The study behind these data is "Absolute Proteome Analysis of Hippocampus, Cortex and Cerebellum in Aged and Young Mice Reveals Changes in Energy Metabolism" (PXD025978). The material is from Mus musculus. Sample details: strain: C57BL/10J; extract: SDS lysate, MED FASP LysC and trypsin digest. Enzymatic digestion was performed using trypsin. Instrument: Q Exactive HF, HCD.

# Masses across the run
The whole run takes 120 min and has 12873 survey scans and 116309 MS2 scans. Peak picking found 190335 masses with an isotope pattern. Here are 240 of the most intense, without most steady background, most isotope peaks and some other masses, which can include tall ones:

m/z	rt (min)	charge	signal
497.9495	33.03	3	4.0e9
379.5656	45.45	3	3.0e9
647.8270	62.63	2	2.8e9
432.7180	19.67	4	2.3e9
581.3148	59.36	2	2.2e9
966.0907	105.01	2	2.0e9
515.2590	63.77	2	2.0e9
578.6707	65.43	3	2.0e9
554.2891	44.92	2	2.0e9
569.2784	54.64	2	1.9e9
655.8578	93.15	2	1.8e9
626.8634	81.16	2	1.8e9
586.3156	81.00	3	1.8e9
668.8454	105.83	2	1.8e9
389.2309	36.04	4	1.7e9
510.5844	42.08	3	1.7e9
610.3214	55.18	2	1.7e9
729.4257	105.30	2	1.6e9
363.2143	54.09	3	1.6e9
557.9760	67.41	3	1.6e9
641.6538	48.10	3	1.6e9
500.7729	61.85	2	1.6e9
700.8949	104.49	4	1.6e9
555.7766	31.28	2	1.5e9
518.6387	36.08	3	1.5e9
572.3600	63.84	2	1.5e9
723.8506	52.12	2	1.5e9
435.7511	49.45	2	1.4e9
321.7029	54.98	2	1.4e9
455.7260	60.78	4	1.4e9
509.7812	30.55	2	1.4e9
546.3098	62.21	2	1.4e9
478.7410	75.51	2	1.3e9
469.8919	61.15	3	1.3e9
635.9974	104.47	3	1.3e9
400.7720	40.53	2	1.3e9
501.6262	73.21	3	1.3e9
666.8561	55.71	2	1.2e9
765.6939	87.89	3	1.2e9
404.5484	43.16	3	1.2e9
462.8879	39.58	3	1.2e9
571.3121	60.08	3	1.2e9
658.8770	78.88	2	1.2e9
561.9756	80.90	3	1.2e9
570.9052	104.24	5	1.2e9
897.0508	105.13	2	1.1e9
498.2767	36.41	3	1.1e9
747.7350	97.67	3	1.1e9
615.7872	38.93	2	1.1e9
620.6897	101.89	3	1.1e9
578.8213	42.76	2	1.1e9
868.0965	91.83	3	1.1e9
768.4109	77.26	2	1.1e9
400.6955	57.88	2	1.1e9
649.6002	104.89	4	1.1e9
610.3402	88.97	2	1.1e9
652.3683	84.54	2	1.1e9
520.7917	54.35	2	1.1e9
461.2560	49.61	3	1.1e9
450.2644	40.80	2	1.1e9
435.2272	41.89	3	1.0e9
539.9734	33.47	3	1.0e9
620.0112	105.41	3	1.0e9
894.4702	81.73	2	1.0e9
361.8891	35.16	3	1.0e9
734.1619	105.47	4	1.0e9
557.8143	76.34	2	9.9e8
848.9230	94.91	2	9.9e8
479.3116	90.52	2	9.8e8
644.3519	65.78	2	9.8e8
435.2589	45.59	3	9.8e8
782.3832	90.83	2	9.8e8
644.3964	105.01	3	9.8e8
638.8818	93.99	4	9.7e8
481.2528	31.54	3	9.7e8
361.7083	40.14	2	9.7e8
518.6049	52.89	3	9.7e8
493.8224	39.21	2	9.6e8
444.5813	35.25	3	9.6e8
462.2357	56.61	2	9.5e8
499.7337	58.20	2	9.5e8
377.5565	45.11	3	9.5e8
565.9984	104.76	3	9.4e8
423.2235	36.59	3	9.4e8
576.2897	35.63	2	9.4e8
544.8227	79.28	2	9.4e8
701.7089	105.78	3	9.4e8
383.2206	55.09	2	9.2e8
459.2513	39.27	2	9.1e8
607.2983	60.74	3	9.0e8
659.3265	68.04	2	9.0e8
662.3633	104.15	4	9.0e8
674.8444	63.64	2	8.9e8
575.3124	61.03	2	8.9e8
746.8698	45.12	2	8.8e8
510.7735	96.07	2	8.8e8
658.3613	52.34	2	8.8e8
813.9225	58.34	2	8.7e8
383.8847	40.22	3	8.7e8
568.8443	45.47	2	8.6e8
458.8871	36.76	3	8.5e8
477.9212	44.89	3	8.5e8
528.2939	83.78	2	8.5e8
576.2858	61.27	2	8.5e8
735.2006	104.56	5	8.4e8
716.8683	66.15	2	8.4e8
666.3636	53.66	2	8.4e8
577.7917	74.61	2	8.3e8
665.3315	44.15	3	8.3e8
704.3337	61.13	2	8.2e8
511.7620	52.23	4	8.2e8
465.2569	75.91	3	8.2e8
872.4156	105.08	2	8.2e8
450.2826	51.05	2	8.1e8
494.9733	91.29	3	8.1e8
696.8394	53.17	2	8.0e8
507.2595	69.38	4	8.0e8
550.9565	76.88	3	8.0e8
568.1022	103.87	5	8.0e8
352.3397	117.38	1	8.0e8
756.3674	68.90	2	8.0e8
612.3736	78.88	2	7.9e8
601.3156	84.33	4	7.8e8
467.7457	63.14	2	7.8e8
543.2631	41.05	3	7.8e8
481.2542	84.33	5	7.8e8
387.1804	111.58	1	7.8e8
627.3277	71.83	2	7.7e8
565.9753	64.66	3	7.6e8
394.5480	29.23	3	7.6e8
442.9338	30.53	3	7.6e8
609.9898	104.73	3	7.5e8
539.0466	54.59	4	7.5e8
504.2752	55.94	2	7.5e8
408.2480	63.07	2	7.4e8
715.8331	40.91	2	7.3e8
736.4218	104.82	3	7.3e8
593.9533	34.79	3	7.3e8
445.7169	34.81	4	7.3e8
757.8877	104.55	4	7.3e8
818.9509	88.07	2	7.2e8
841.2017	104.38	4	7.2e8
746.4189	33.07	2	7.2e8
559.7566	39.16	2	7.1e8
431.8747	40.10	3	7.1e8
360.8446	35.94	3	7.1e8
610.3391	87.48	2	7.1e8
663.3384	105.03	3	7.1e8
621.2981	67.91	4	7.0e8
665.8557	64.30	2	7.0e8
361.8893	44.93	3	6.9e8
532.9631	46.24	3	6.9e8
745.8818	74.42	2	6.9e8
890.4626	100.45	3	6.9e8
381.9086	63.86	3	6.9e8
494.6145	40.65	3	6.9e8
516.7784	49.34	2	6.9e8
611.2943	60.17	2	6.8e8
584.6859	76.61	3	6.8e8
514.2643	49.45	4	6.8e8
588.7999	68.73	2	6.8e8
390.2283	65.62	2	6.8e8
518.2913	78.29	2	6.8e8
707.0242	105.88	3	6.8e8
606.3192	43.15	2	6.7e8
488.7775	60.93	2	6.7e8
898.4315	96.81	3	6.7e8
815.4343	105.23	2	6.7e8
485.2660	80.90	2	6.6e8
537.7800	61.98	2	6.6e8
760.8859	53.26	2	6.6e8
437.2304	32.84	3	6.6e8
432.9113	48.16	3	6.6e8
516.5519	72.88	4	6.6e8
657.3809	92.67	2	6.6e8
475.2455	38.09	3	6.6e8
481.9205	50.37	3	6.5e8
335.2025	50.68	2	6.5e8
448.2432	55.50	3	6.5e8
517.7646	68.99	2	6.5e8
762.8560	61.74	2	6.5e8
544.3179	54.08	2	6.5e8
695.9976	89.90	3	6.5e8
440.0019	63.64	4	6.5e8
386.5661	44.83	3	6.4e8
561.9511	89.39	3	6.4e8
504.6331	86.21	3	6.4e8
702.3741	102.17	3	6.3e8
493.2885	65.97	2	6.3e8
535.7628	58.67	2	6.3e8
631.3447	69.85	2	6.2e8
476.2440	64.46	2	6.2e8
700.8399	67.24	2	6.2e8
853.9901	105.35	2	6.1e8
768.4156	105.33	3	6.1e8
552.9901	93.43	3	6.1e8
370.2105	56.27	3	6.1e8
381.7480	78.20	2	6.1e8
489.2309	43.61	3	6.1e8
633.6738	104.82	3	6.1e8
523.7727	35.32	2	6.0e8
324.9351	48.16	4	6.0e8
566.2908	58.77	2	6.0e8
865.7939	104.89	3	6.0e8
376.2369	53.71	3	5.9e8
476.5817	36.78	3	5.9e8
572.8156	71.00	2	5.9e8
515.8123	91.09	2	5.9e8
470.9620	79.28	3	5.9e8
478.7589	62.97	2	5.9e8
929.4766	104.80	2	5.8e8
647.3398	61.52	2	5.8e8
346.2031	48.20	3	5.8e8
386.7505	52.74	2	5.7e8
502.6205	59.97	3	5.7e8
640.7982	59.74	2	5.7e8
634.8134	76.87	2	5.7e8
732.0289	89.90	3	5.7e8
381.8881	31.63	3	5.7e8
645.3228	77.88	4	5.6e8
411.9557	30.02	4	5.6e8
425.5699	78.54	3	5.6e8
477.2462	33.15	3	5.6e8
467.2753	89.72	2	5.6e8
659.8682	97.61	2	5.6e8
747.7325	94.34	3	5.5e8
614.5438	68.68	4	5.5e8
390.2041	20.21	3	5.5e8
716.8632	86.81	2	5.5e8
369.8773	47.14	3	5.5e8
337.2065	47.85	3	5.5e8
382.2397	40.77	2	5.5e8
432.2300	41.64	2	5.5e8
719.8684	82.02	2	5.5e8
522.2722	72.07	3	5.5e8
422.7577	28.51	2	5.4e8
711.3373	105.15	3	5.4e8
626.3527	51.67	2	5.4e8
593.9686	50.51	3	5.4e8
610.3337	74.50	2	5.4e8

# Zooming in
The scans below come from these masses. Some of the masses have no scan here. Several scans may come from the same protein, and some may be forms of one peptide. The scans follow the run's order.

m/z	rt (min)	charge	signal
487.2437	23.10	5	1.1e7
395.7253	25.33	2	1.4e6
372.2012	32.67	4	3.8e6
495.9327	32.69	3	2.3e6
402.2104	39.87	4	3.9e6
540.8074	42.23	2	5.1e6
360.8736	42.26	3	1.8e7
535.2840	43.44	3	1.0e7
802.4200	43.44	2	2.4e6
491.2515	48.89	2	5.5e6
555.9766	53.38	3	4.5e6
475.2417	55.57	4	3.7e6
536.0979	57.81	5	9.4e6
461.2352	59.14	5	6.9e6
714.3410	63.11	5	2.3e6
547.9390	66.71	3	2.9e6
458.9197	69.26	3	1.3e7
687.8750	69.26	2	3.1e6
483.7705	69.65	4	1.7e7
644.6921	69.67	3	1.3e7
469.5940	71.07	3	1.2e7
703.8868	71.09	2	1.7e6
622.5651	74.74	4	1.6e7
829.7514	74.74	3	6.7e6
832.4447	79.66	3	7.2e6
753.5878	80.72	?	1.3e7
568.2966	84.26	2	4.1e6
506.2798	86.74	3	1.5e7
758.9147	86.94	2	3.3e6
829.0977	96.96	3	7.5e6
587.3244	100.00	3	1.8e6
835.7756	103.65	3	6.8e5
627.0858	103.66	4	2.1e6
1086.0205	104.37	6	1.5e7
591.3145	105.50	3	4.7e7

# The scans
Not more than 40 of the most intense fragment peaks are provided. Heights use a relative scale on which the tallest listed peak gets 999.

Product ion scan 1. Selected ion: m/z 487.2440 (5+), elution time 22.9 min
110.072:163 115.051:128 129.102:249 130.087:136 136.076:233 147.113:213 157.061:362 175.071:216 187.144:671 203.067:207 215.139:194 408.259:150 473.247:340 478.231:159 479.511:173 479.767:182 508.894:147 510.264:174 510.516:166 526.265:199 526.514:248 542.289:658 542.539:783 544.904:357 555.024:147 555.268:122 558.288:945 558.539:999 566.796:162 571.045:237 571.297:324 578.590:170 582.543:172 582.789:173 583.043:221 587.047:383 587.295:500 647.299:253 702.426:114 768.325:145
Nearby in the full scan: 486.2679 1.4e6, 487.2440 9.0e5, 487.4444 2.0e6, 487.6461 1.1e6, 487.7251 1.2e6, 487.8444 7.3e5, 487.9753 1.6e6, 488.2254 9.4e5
Identified fragments: no assignments
Putative peptide: none found

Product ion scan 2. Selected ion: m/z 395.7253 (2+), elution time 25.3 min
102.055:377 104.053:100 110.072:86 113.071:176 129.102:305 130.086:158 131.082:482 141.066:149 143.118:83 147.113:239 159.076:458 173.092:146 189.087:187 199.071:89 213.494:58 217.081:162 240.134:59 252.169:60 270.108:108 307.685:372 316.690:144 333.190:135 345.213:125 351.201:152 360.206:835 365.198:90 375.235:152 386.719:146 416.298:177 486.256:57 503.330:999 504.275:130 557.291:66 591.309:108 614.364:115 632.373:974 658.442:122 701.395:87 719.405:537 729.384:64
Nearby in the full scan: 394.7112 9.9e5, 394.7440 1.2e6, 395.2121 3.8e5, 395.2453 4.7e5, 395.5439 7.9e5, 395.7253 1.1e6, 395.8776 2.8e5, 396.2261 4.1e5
Identified fragments: {"102.055": "E immonium", "131.082": "a2", "141.066": "b2-H2O", "159.076": "b2", "189.087": "internal SE-CO", "199.071": "internal SE-H2O", "217.081": "internal SE", "252.169": "y4 2+", "270.108": "b3-H2O", "307.685": "y5-H2O 2+", "316.690": "y5 2+", "351.201": "y6-H2O 2+", "360.206": "y6 2+", "375.235": "y3", "386.719": "precursor-H2O 2+", "503.330": "y4", "614.364": "y5-H2O", "632.373": "y5", "701.395": "y6-H2O", "719.405": "y6"}
Putative peptide: ASEKSIR, probability 95%

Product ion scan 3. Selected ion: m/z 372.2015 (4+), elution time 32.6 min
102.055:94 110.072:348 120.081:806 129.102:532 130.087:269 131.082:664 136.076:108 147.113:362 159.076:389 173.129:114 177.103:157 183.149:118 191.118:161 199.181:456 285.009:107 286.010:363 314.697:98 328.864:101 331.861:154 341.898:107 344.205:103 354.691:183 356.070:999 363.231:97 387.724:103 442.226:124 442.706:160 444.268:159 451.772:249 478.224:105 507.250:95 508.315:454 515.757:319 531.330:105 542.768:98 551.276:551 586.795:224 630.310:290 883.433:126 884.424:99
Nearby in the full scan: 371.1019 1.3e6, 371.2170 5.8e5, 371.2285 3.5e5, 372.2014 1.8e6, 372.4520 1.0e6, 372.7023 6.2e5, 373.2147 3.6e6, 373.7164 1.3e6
Identified fragments: {"102.055": "E immonium", "110.072": "H immonium", "120.081": "F immonium", "129.102": "y1-H2O", "130.087": "y1-NH3", "131.082": "internal SA-CO", "147.113": "y1", "159.076": "internal SA", "199.181": "a2", "442.226": "y7 2+", "515.757": "y8 2+", "542.768": "y9-NH3 2+", "551.276": "y9 2+", "586.795": "y10 2+", "630.310": "y11 2+", "883.433": "y7"}
Putative peptide: IISAAFEERHNAK, probability 99%

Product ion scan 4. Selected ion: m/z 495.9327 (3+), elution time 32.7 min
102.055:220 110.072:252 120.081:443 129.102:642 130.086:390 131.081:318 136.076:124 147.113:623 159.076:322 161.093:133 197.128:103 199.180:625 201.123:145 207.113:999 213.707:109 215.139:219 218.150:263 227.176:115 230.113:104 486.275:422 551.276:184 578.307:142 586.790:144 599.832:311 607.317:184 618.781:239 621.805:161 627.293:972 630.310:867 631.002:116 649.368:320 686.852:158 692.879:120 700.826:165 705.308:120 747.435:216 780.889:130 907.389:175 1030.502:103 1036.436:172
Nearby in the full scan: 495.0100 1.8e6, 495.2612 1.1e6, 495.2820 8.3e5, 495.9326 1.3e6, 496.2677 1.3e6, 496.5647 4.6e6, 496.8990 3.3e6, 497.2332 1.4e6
Same neutral mass as scan 3, at another charge and at about the same time. Shared peaks include scan 3's y1, y9 2+, y10 2+ and y11 2+.
Identified fragments: {"102.055": "E immonium", "110.072": "H immonium", "120.081": "F immonium", "129.102": "y1-H2O", "130.086": "y1-NH3", "147.113": "y1", "199.180": "a2", "201.123": "y2-NH3", "218.150": "y2", "227.176": "b2", "230.113": "internal SAA", "551.276": "y9 2+", "586.790": "y10 2+", "630.310": "y11 2+", "686.852": "y12 2+", "1030.502": "y8"}
Putative peptide: IISAAFEERHNAK, probability 99%

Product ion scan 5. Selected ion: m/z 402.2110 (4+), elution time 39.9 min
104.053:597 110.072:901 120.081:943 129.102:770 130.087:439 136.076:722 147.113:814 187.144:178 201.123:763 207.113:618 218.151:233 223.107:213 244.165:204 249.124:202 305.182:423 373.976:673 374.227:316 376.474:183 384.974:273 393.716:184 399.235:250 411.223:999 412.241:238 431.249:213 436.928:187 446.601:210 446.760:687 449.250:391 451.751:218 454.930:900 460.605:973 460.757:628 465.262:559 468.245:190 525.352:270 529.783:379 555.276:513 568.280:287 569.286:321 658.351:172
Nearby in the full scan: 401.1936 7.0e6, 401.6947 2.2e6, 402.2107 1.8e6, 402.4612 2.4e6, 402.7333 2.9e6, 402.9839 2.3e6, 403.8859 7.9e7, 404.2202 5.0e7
Identified fragments: {"104.053": "M immonium", "110.072": "H immonium", "129.102": "y1-H2O", "130.087": "y1-NH3", "136.076": "Y immonium", "147.113": "y1", "201.123": "y2-NH3", "218.151": "y2", "305.182": "y3", "411.223": "b8 2+", "451.751": "b9-H2O 2+", "460.757": "b9 2+", "468.245": "y4", "555.276": "y5"}
Putative peptide: HGLGNRVSVMSYSAK, probability 99%

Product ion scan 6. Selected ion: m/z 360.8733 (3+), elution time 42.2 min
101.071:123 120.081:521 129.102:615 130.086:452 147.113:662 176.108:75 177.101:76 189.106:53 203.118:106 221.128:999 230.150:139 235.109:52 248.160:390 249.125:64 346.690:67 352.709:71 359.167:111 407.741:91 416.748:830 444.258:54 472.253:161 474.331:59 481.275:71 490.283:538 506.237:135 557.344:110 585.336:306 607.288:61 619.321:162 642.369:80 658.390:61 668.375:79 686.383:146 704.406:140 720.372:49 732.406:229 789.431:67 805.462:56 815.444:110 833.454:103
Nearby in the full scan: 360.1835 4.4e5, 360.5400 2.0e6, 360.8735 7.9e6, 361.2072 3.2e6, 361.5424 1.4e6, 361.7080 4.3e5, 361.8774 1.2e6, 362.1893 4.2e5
Identified fragments: {"120.081": "F immonium", "129.102": "y1-H2O", "130.086": "y1-NH3", "147.113": "y1", "221.128": "a2", "230.150": "y2-H2O", "235.109": "internal FS", "248.160": "y2", "249.125": "b2", "359.167": "internal SRD", "407.741": "y7-H2O 2+", "416.748": "y7 2+", "472.253": "internal SRDI", "474.331": "y4", "481.275": "y8-H2O 2+", "490.283": "y8 2+", "506.237": "internal FSRD", "607.288": "b5", "720.372": "b6", "805.462": "a7", "815.444": "b7-H2O", "833.454": "b7"}
Putative peptide: TFSRDILTK, probability 99%

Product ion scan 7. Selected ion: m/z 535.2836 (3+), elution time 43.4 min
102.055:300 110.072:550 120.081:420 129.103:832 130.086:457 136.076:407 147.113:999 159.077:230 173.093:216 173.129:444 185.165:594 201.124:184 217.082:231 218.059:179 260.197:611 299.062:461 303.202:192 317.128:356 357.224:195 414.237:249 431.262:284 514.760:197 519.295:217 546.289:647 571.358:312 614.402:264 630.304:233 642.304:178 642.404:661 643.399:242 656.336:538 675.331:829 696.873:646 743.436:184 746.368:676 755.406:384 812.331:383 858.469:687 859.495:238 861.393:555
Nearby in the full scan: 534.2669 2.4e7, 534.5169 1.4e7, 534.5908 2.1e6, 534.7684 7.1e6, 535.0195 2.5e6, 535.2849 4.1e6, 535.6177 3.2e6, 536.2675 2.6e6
Identified fragments: {"102.055": "E immonium", "129.103": "y1-H2O", "130.086": "y1-NH3", "147.113": "y1", "173.093": "internal TA", "173.129": "a2", "201.124": "b2", "217.082": "internal TD", "303.202": "y3", "357.224": "b3", "414.237": "y4-NH3", "431.262": "y4", "546.289": "y5", "571.358": "b5", "675.331": "y6", "743.436": "b7", "746.368": "y7", "858.469": "b8", "861.393": "y8"}
Putative peptide: SIRITATDAEDQGVK, probability 99%

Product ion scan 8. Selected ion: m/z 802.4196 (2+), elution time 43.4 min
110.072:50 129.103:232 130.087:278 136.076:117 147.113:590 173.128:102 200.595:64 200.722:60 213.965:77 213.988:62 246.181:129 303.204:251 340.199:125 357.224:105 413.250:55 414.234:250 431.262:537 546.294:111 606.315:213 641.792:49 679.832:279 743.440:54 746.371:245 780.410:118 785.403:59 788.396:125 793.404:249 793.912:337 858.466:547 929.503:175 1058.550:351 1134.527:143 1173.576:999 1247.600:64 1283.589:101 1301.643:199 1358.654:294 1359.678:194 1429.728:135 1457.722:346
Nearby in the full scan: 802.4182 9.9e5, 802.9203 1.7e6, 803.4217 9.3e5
Same neutral mass as scan 7, in a different charge state and at about the same time. Shared peaks include scan 7's b3, b7, b8, y1, y3, y4, y5 and y7.
Identified fragments: {"129.103": "y1-H2O", "130.087": "y1-NH3", "147.113": "y1", "173.128": "a2", "246.181": "y2", "303.204": "y3", "340.199": "b3-NH3", "357.224": "b3", "413.250": "y4-H2O", "414.234": "y4-NH3", "431.262": "y4", "546.294": "y5", "679.832": "b13 2+", "743.440": "b7", "746.371": "y7", "793.404": "precursor-H2O 2+", "793.912": "precursor-NH3 2+", "858.466": "b8", "929.503": "b9", "1058.550": "b10", "1134.527": "y11", "1173.576": "b11", "1247.600": "y12", "1301.643": "b12", "1358.654": "b13", "1429.728": "a14", "1457.722": "b14"}
Putative peptide: SIRITATDAEDQGVK, probability 99%

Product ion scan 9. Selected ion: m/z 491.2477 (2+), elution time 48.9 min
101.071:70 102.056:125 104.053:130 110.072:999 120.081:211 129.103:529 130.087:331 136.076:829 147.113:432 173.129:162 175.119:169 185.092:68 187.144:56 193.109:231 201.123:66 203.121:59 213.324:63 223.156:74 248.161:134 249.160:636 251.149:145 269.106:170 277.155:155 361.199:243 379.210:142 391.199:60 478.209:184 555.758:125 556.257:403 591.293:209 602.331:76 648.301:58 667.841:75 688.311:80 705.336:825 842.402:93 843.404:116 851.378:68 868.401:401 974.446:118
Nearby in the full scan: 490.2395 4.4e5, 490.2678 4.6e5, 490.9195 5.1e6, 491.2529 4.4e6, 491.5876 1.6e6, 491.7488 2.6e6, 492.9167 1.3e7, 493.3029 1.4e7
Identified fragments: {"102.056": "E immonium", "136.076": "Y immonium", "175.119": "y1", "249.160": "a2", "277.155": "b2", "391.199": "b3", "478.209": "y4", "591.293": "y5", "688.311": "y6-NH3", "705.336": "y6", "851.378": "y7-NH3", "868.401": "y7"}
Putative peptide: IYNLCAER, probability 99%

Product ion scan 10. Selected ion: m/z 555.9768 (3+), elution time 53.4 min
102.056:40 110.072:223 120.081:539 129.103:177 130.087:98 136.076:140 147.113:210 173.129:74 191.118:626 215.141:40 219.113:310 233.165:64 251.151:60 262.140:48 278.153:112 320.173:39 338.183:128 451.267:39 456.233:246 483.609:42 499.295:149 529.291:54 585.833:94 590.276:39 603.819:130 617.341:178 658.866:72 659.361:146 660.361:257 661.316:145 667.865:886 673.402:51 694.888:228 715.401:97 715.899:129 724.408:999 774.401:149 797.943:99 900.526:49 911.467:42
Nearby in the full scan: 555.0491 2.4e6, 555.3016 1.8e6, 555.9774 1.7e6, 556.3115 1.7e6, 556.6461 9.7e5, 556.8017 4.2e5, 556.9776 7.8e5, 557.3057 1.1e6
Identified fragments: {"120.081": "F immonium", "129.103": "y1-H2O", "130.087": "y1-NH3", "147.113": "y1", "191.118": "a2", "215.141": "internal IT", "219.113": "b2", "278.153": "y2", "617.341": "y10 2+", "658.866": "y11-H2O 2+", "667.865": "y11 2+", "694.888": "b12 2+", "715.401": "y12-H2O 2+", "715.899": "y12-NH3 2+", "724.408": "y12 2+", "797.943": "y13 2+"}
Putative peptide: AFITSTRQIVRDMK, probability 90%

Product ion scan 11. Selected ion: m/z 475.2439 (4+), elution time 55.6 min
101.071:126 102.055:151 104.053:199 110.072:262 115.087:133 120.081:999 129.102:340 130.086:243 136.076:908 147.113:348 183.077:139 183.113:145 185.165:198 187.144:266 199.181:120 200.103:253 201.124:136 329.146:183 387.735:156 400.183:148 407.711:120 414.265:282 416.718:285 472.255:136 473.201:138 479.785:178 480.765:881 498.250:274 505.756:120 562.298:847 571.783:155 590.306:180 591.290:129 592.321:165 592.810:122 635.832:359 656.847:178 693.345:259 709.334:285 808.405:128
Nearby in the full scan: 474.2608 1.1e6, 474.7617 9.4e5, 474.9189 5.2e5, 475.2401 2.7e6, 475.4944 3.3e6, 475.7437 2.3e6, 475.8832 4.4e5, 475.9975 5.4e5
Identified fragments: {"101.071": "Q immonium", "102.055": "E immonium", "120.081": "F immonium", "129.102": "y1-H2O", "130.086": "y1-NH3", "136.076": "Y immonium", "147.113": "y1", "183.077": "b2-NH3", "200.103": "b2", "329.146": "b3", "387.735": "y6 2+", "400.183": "b4", "472.255": "y8-NH3 2+", "480.765": "y8 2+", "562.298": "y9 2+", "635.832": "y10 2+", "693.345": "y11 2+"}
Putative peptide: AQEALDFYGEVRTRDK, probability 99%

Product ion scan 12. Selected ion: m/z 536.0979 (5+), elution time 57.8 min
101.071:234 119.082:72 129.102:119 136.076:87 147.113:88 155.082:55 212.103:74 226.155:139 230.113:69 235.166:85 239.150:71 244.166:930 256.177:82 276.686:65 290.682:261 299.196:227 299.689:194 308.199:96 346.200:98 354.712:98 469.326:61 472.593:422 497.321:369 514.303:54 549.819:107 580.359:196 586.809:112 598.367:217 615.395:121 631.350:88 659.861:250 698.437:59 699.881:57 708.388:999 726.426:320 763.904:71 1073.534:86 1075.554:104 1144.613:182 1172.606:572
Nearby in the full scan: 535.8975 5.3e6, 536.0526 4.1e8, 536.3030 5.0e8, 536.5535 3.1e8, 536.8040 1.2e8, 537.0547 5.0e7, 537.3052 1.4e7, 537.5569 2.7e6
Identified fragments: no assignments
Putative peptide: unidentified

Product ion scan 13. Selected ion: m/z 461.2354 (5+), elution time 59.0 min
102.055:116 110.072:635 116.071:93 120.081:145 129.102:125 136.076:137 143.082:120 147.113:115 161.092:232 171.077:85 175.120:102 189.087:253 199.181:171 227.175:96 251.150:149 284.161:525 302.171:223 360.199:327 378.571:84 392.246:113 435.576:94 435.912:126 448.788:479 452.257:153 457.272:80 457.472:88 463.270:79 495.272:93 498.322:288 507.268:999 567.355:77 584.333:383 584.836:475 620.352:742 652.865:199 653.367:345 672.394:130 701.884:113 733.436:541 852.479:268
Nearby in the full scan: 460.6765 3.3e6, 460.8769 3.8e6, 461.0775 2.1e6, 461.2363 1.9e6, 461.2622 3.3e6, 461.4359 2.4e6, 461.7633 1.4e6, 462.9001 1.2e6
Identified fragments: {"102.055": "E immonium", "110.072": "H immonium", "129.102": "y1-H2O", "136.076": "Y immonium", "147.113": "y1", "495.272": "y8 2+", "701.884": "y13 2+", "852.479": "y7"}
Putative peptide: VQGHDYEAGGSVIHPLNLHMK, probability 60%; else something unlisted, probability 40%

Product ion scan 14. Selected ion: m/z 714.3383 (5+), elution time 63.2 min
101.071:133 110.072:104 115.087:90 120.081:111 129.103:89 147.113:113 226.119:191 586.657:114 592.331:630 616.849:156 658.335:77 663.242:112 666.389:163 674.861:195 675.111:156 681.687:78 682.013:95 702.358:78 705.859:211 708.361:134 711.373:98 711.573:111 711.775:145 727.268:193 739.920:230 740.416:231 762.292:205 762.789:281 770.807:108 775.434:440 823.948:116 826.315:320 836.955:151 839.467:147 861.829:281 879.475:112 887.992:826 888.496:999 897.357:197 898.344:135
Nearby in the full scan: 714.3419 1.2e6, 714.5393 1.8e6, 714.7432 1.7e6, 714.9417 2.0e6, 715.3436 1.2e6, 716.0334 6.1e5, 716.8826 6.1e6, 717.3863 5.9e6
Identified fragments: {"101.071": "Q immonium", "110.072": "H immonium", "120.081": "F immonium", "129.103": "y1-H2O", "147.113": "y1", "226.119": "internal PQ", "592.331": "y15 3+", "616.849": "y10 2+", "666.389": "y11 2+", "739.920": "y12 2+", "740.416": "y12 2+ 13C", "762.292": "b14 2+", "762.789": "b14 2+ 13C", "775.434": "y13 2+", "826.315": "b15 2+", "839.467": "y14 2+", "861.829": "b16 2+", "879.475": "y15-NH3 2+", "887.992": "y15 2+", "888.496": "y15 2+ 13C", "897.357": "b17 2+"}
Putative peptide: TPHGTSEEGHCEEEQAAPQAFVFGQNLRDRVK, probability 90%

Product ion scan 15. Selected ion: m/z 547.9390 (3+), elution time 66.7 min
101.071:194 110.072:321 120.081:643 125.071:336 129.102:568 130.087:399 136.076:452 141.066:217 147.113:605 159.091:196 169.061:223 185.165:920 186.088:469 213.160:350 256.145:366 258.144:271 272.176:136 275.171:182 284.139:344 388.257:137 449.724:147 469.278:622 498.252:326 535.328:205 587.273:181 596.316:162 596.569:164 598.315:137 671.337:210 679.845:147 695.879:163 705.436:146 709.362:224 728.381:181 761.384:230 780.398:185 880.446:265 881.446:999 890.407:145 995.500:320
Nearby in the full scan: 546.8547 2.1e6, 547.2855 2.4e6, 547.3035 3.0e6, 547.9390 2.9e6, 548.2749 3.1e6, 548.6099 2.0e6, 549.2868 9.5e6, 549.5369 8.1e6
Identified fragments: {"101.071": "Q immonium", "110.072": "H immonium", "129.102": "y1-H2O", "130.087": "y1-NH3", "136.076": "Y immonium", "147.113": "y1", "159.091": "W immonium", "256.145": "a2", "258.144": "y2-NH3", "275.171": "y2", "284.139": "b2", "449.724": "y7 2+", "469.278": "y4", "498.252": "y8 2+", "587.273": "b9 2+", "598.315": "y5", "671.337": "y11-NH3 2+", "679.845": "y11 2+", "761.384": "y6", "880.446": "y7-H2O", "995.500": "y8"}
Putative peptide: PWLSYPHYEPPQK, probability 99%

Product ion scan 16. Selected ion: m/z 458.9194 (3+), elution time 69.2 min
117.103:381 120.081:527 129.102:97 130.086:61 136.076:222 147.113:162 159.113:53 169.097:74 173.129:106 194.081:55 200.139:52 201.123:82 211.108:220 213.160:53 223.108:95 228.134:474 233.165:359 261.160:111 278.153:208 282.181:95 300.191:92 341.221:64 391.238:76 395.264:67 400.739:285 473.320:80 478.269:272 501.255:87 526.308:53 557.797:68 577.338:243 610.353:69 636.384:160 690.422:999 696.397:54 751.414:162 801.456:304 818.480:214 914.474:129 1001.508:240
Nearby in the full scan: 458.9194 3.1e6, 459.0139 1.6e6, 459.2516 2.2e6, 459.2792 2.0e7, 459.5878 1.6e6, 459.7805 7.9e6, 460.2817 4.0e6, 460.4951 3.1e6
Identified fragments: {"120.081": "F immonium", "129.102": "y1-H2O", "130.086": "y1-NH3", "136.076": "Y immonium", "147.113": "y1", "233.165": "a2", "261.160": "b2", "473.320": "y4", "501.255": "y8 2+", "557.797": "y9 2+", "636.384": "y5", "751.414": "y6", "914.474": "y7", "1001.508": "y8"}
Putative peptide: LFLSYDYAVRK, probability 99%

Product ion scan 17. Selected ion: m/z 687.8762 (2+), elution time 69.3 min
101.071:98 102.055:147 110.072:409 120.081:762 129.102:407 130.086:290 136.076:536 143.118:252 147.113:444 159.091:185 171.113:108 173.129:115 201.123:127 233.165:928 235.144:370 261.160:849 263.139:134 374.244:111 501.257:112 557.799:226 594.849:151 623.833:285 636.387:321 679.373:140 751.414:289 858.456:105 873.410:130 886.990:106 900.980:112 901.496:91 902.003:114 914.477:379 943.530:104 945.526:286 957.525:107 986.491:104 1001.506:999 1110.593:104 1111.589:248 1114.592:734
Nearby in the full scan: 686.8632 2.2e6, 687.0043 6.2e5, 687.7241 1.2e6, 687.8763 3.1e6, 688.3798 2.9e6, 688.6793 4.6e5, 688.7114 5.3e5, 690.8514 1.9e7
The same neutral mass as scan 16, in a different charge state and at about the same time. Recurring here: that scan's b2, y1, y5, y6, y7, y8, y8 2+ and y9 2+.
Identified fragments: {"120.081": "F immonium", "129.102": "y1-H2O", "130.086": "y1-NH3", "136.076": "Y immonium", "143.118": "internal AV-CO", "147.113": "y1", "171.113": "internal AV", "173.129": "internal LS-CO", "201.123": "internal LS", "233.165": "a2", "261.160": "b2", "374.244": "b3", "501.257": "y8 2+", "557.799": "y9 2+", "636.387": "y5", "751.414": "y6", "914.477": "y7", "1001.506": "y8", "1114.592": "y9"}
Putative peptide: LFLSYDYAVRK, probability 99%

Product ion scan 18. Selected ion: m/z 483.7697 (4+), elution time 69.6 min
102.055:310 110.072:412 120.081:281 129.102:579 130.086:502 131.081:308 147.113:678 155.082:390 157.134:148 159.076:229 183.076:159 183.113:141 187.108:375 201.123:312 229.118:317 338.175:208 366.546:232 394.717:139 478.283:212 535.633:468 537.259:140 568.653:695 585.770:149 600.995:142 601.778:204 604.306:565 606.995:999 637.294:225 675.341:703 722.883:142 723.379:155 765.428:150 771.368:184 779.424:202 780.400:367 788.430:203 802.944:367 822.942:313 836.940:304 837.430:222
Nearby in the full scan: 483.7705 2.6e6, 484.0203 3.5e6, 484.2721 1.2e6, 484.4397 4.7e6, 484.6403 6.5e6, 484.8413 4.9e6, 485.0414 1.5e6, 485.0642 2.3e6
Identified fragments: {"102.055": "E immonium", "120.081": "F immonium", "129.102": "y1-H2O", "130.086": "y1-NH3", "147.113": "y1", "201.123": "a2", "229.118": "b2", "535.633": "y14 3+", "568.653": "y15 3+", "604.306": "b5", "606.995": "y16 3+", "802.944": "y14 2+", "836.940": "b15 2+"}
Putative peptide: IDVFEREEVGGRLATLK, probability 90%

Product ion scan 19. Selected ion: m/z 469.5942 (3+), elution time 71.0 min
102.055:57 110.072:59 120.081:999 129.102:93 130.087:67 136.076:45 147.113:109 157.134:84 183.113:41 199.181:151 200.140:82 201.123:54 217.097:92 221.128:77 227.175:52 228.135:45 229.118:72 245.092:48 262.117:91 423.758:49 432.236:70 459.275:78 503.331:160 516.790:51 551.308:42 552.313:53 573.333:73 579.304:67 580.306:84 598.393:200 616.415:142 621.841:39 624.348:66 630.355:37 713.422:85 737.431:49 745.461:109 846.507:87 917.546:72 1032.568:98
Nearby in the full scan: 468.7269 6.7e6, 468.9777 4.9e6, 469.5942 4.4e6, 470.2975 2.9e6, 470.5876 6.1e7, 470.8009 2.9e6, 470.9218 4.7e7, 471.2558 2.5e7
Identified fragments: {"102.055": "E immonium", "120.081": "F immonium", "129.102": "y1-H2O", "130.087": "y1-NH3", "147.113": "y1", "183.113": "internal LS-H2O", "200.140": "y3-NH3 2+", "201.123": "internal LS", "228.135": "internal NL", "229.118": "internal LD", "245.092": "b2-NH3", "262.117": "b2", "423.758": "y7 2+", "459.275": "y8 2+", "503.331": "y4", "516.790": "y9 2+", "573.333": "y10 2+", "616.415": "y5", "621.841": "y11-NH3 2+", "630.355": "y11 2+", "745.461": "y6", "846.507": "y7", "917.546": "y8", "1032.568": "y9"}
Putative peptide: FNLDATELSIRK, probability 99%

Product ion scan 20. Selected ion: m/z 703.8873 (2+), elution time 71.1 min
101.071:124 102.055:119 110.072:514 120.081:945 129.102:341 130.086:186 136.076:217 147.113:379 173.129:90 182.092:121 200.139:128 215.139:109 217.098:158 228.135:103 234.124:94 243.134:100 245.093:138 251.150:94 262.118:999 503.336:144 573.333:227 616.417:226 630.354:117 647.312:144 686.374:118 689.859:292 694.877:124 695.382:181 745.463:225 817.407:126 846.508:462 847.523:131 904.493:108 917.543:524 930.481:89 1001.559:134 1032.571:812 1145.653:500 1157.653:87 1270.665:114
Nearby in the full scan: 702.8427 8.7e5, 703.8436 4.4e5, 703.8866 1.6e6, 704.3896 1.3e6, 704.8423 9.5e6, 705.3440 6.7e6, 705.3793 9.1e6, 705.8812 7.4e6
Same neutral mass as scan 19, in a different charge state and at about the same time. The peaks in common include that scan's y4, y5, y6, y7, y8, y9, y10 2+ and y11 2+.
Identified fragments: {"102.055": "E immonium", "120.081": "F immonium", "129.102": "y1-H2O", "130.086": "y1-NH3", "147.113": "y1", "200.139": "internal NL-CO", "215.139": "internal EL-CO", "228.135": "internal NL", "234.124": "a2", "243.134": "internal EL", "245.093": "b2-NH3", "262.118": "b2", "503.336": "y4", "573.333": "y10 2+", "616.417": "y5", "630.354": "y11 2+", "694.877": "precursor-H2O 2+", "695.382": "precursor-NH3 2+", "745.463": "y6", "846.508": "y7", "917.543": "y8", "1032.571": "y9", "1145.653": "y10"}
Putative peptide: FNLDATELSIRK, probability 99%

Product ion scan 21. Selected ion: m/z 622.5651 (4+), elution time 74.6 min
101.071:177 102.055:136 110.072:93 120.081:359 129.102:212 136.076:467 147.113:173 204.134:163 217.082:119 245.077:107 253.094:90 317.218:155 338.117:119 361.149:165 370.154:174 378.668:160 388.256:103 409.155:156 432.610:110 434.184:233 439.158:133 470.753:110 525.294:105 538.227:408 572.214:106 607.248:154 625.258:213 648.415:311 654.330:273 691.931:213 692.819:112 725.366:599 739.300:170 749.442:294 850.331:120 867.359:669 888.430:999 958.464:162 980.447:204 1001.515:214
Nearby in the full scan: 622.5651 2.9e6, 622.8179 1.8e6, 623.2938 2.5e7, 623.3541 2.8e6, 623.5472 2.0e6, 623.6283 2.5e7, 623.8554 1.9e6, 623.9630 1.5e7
Identified fragments: {"101.071": "Q immonium", "102.055": "E immonium", "129.102": "y1-H2O", "147.113": "y1", "217.082": "a2", "245.077": "b2", "432.610": "y11 3+", "648.415": "y11 2+", "691.931": "y12 2+", "749.442": "y13 2+"}
Putative peptide: DEQGSAADSEDSPTIEAVRLLRK, probability 60%; else something unlisted, probability 40%

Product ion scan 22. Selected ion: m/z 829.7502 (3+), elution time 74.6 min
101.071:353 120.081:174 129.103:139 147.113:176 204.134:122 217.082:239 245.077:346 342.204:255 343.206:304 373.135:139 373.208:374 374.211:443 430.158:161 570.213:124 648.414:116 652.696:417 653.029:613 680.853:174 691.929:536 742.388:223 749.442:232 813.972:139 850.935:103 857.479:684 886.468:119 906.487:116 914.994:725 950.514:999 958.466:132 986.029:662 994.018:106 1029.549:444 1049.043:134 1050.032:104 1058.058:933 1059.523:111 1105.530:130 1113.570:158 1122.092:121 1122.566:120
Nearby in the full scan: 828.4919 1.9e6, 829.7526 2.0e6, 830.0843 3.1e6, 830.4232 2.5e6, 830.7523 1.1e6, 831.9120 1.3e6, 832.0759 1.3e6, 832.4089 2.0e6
Identified fragments: {"101.071": "Q immonium", "129.103": "y1-H2O", "147.113": "y1", "217.082": "a2", "245.077": "b2", "373.135": "b3", "430.158": "b4", "570.213": "b6-H2O", "648.414": "y11 2+", "691.929": "y12 2+", "749.442": "y13 2+", "813.972": "y14 2+", "857.479": "y15 2+", "906.487": "y16-NH3 2+", "914.994": "y16 2+", "950.514": "y17 2+", "986.029": "y18 2+", "1029.549": "y19 2+", "1049.043": "y20-H2O 2+", "1058.058": "y20 2+", "1113.570": "y21-NH3 2+", "1122.092": "y21 2+"}
Putative peptide: DEQGSAADSEDSPTIEAVRLLRK, probability 99%

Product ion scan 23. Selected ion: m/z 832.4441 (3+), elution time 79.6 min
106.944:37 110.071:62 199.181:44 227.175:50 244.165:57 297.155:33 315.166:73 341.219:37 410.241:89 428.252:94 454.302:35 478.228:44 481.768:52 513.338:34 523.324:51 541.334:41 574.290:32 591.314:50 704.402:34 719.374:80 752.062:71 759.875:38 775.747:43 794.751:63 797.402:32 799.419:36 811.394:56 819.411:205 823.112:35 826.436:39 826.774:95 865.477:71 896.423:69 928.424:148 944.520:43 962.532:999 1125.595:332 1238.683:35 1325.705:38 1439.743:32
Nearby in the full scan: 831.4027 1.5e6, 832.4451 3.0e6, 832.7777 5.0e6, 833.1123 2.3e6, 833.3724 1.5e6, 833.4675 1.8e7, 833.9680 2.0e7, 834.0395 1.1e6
Identified fragments: no assignments
Putative peptide: no peptide assigned

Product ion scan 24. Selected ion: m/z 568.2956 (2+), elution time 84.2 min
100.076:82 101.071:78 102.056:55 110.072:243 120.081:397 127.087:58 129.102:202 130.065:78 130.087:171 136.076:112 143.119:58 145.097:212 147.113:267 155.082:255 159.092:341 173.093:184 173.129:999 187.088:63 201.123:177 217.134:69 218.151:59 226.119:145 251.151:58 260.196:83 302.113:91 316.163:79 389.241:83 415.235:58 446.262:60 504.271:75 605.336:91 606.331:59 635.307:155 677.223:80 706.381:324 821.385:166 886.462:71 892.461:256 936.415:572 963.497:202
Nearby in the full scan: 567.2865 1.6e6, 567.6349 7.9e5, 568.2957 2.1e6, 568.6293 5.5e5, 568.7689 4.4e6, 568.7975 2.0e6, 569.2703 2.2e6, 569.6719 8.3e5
Identified fragments: {"102.056": "E immonium", "129.102": "y1-H2O", "130.087": "y1-NH3", "145.097": "a2", "147.113": "y1", "155.082": "b2-H2O", "159.092": "W immonium", "173.093": "b2", "226.119": "b3-H2O", "389.241": "y3", "605.336": "y5", "706.381": "y6", "892.461": "y7", "963.497": "y8"}
Putative peptide: ATAWTCLLEK, probability 98%

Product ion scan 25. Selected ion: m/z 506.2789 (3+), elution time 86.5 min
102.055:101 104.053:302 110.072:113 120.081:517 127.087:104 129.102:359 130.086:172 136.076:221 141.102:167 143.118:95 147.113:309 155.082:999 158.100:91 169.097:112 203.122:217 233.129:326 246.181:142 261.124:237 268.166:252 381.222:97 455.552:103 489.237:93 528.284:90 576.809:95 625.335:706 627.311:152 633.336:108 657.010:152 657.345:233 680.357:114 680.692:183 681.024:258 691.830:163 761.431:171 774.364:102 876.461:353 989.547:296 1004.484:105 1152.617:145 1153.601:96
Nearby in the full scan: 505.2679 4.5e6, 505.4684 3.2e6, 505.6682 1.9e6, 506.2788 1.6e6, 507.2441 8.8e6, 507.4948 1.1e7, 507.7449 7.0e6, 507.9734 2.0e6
Identified fragments: {"102.055": "E immonium", "104.053": "M immonium", "127.087": "a2", "129.102": "y1-H2O", "130.086": "y1-NH3", "136.076": "Y immonium", "147.113": "y1", "155.082": "b2", "233.129": "internal PY-CO", "246.181": "y2", "261.124": "internal PY", "268.166": "b3", "381.222": "y6 2+", "489.237": "internal PYLD", "528.284": "b5", "576.809": "y9 2+", "625.335": "y10 2+", "761.431": "y6", "876.461": "y7", "989.547": "y8", "1152.617": "y9"}
Putative peptide: PGLPYLDMVREVK, probability 99%

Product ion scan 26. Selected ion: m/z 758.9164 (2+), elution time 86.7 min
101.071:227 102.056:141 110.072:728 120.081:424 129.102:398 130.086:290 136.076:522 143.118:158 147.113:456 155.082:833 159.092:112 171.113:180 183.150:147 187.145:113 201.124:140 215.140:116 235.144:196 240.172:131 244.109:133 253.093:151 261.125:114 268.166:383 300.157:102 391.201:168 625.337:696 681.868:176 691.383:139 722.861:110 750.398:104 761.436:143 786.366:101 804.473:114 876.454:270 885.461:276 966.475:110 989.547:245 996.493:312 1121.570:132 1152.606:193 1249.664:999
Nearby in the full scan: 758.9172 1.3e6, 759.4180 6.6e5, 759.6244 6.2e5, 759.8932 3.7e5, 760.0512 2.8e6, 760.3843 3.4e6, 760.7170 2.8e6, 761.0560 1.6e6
The same neutral mass as scan 25, in a different charge state and at about the same time. Shared peaks include scan 25's b2, b3, y1, y6, y7, y8, y9 and y10 2+.
Identified fragments: {"102.056": "E immonium", "129.102": "y1-H2O", "130.086": "y1-NH3", "136.076": "Y immonium", "143.118": "internal GL-CO", "147.113": "y1", "155.082": "b2", "171.113": "internal GL", "240.172": "a3", "261.125": "internal PY", "268.166": "b3", "625.337": "y10 2+", "681.868": "y11 2+", "750.398": "precursor-NH3 2+", "761.436": "y6", "876.454": "y7", "989.547": "y8", "1152.606": "y9", "1249.664": "y10"}
Putative peptide: PGLPYLDMVREVK, probability 99%

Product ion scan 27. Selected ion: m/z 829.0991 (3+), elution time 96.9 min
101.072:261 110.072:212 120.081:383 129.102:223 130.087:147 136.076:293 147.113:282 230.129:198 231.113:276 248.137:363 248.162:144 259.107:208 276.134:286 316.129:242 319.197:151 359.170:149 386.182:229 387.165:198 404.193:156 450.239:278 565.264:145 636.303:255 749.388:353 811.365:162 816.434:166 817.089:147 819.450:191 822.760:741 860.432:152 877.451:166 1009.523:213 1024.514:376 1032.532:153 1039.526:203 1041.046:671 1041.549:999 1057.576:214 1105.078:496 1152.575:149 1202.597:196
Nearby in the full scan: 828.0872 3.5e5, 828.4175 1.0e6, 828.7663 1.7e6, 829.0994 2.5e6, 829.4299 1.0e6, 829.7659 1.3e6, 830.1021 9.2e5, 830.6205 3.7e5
Identified fragments: {"101.072": "a1", "120.081": "F immonium", "129.102": "y1-H2O", "130.087": "y1-NH3", "136.076": "Y immonium", "147.113": "y1", "248.137": "a2", "248.162": "y2", "259.107": "b2-NH3", "276.134": "b2", "316.129": "b3-NH3", "319.197": "y3", "386.182": "b4-H2O", "387.165": "b4-NH3", "404.193": "b4", "450.239": "y4", "565.264": "y5", "636.303": "y6", "749.388": "y7", "822.760": "precursor-H2O 3+", "877.451": "y8", "1024.514": "y9", "1032.532": "y18-NH3 2+", "1039.526": "b10-NH3", "1041.046": "y18 2+", "1041.549": "y18 2+ 13C", "1105.078": "y20 2+", "1152.575": "y10", "1202.597": "b11-NH3"}
Putative peptide: QFGAPLARSQYLQFQLADMATK picked at isotope +1, probability 90%

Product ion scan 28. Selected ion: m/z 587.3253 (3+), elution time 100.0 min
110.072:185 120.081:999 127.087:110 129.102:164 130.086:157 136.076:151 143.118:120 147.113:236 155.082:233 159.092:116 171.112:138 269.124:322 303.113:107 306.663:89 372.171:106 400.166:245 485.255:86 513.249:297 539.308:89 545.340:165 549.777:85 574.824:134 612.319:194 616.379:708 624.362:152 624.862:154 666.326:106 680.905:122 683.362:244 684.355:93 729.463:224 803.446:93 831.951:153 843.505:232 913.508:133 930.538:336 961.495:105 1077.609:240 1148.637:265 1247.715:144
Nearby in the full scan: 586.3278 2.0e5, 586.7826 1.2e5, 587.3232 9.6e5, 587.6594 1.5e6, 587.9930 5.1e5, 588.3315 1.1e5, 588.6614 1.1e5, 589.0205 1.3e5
Identified fragments: {"120.081": "F immonium", "127.087": "a2", "129.102": "y1-H2O", "130.086": "y1-NH3", "143.118": "internal VA-CO", "147.113": "y1", "155.082": "b2", "171.112": "internal VA", "269.124": "b3", "303.113": "internal GNM", "372.171": "a4", "400.166": "b4", "485.255": "a5", "513.249": "b5", "539.308": "y9 2+", "545.340": "y4", "574.824": "y10 2+", "612.319": "b6", "616.379": "y5", "624.362": "y11 2+", "624.862": "y11 2+ 13C", "666.326": "b7-NH3", "680.905": "y12 2+", "683.362": "b7", "729.463": "y6", "803.446": "y14 2+", "831.951": "y15 2+", "843.505": "y7", "913.508": "y8-NH3", "930.538": "y8", "1077.609": "y9", "1148.637": "y10", "1247.715": "y11"}
Putative peptide: PGNMIVAFSNLAERIK, probability 99%

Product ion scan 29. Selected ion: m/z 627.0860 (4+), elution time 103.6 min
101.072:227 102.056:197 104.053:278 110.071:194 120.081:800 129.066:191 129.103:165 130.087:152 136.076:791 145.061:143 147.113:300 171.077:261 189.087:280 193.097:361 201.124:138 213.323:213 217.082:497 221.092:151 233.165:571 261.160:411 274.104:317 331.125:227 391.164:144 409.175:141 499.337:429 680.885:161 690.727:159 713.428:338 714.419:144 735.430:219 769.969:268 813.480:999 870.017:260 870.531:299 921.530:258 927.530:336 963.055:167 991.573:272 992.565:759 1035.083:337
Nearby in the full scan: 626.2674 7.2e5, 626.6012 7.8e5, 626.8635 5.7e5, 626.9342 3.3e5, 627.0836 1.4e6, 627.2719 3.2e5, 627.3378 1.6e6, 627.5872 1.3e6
Identified fragments: {"101.072": "Q immonium", "104.053": "M immonium", "129.066": "internal GA", "129.103": "y1-H2O", "130.087": "y1-NH3", "136.076": "Y immonium", "145.061": "internal SG", "147.113": "y1", "189.087": "a2", "193.097": "internal GY-CO", "201.124": "internal IS", "217.082": "b2", "221.092": "internal GY", "274.104": "b3", "331.125": "internal SGAD", "499.337": "y4", "713.428": "y12 2+", "769.969": "y13 2+", "813.480": "y14 2+", "870.017": "y15 2+", "927.530": "y16 2+", "963.055": "y17 2+", "991.573": "y18 2+", "1035.083": "y19 2+"}
Putative peptide: TDGYSGADISIIVRDALMQPVRK, probability 99%

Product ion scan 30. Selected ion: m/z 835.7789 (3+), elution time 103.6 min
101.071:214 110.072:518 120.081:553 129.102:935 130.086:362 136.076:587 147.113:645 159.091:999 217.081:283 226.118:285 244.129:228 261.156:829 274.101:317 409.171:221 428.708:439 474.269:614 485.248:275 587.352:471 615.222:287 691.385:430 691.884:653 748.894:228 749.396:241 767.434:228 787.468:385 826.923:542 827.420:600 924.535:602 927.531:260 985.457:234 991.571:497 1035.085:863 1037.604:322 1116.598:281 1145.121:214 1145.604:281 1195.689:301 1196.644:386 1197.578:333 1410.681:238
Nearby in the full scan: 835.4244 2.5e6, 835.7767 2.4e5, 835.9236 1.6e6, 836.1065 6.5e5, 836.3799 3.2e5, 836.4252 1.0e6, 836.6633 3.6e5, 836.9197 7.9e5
The same neutral mass as scan 29, at another charge and at about the same time. Shared peaks include that scan's b2, b3, y1, y16 2+, y18 2+ and y19 2+.
Identified fragments: {"101.071": "Q immonium", "129.102": "y1-H2O", "130.086": "y1-NH3", "136.076": "Y immonium", "147.113": "y1", "217.081": "b2", "274.101": "b3", "927.531": "y16 2+", "991.571": "y18 2+", "1035.085": "y19 2+", "1116.598": "y20 2+", "1145.121": "y21 2+", "1195.689": "y10-H2O", "1196.644": "y10-NH3"}
Putative peptide: TDGYSGADISIIVRDALMQPVRK, probability 90%

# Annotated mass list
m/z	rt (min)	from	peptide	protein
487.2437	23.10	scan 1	unassigned	-
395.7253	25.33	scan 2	ASEKSIR	Ranbp3
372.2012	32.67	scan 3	IISAAFEERHNAK	Vps33a
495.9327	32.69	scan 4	IISAAFEERHNAK	Vps33a
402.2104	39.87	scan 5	HGLGNRVSVMSYSAK	Alad
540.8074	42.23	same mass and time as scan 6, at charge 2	TFSRDILTK	Pcyox1
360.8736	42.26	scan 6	TFSRDILTK	Pcyox1
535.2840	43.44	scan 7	SIRITATDAEDQGVK	Ranbp3
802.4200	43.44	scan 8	SIRITATDAEDQGVK	Ranbp3
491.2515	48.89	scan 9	IYNLCAER	Pten
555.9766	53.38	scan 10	AFITSTRQIVRDMK	Stx6
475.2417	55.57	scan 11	AQEALDFYGEVRTRDK	Pten
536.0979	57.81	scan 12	unassigned	-
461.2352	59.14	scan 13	VQGHDYEAGGSVIHPLNLHMK (uncertain)	Pcyox1, if the peptide is right
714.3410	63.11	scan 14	TPHGTSEEGHCEEEQAAPQAFVFGQNLRDRVK	Ranbp3
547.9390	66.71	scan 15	PWLSYPHYEPPQK	Pcyox1
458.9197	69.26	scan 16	LFLSYDYAVRK	Pcyox1
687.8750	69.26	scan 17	LFLSYDYAVRK	Pcyox1
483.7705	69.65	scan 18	IDVFEREEVGGRLATLK	Pcyox1
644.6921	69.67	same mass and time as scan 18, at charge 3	IDVFEREEVGGRLATLK	Pcyox1
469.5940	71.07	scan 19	FNLDATELSIRK	Stx6
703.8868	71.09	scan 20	FNLDATELSIRK	Stx6
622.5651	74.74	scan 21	DEQGSAADSEDSPTIEAVRLLRK (uncertain)	Alad, if the peptide is right
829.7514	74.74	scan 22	DEQGSAADSEDSPTIEAVRLLRK	Alad
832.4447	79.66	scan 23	unassigned	-
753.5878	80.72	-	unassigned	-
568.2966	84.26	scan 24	ATAWTCLLEK	Ranbp3
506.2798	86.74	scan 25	PGLPYLDMVREVK	Alad
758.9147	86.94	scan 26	PGLPYLDMVREVK	Alad
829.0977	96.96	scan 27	QFGAPLARSQYLQFQLADMATK picked at isotope +1	-
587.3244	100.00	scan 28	PGNMIVAFSNLAERIK	Ube4a
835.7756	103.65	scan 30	TDGYSGADISIIVRDALMQPVRK	Vps4b
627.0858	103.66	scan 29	TDGYSGADISIIVRDALMQPVRK	Vps4b
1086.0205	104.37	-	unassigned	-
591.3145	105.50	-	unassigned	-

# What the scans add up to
- Scans 2, 7, 8, 14 and 24: 4 peptides of Ran-binding protein 3 (Ranbp3, Q9CT10). These scans cover residues 165-196, 303-312 and 392-410 of its 491 residues.
- Scans 5, 22, 25 and 26: 3 peptides of Delta-aminolevulinic acid dehydratase (Alad, P10518). These scans cover residues 88-110, 185-199 and 253-265 of its 330 residues. Scan 21 may belong here too.
- Scans 6, 15, 16, 17 and 18: 4 peptides of Prenylcysteine oxidase 1 (Pcyox1, Q9CQF9). These scans cover residues 63-79, 407-415 and 421-444 of its 505 residues. Scan 13 may belong here too.
- Scans 9 and 11: 2 peptides of Phosphatidylinositol 3,4,5-trisphosphate 3-phosphatase and dual-specificity protein phosphatase PTEN (Pten, O08586). These scans cover residues 67-74 and 148-163 of its 403 residues.
- Scans 10, 19 and 20: 2 peptides of Syntaxin-6 (Stx6, Q9JKK1). These scans cover residues 78-103 of its 255 residues.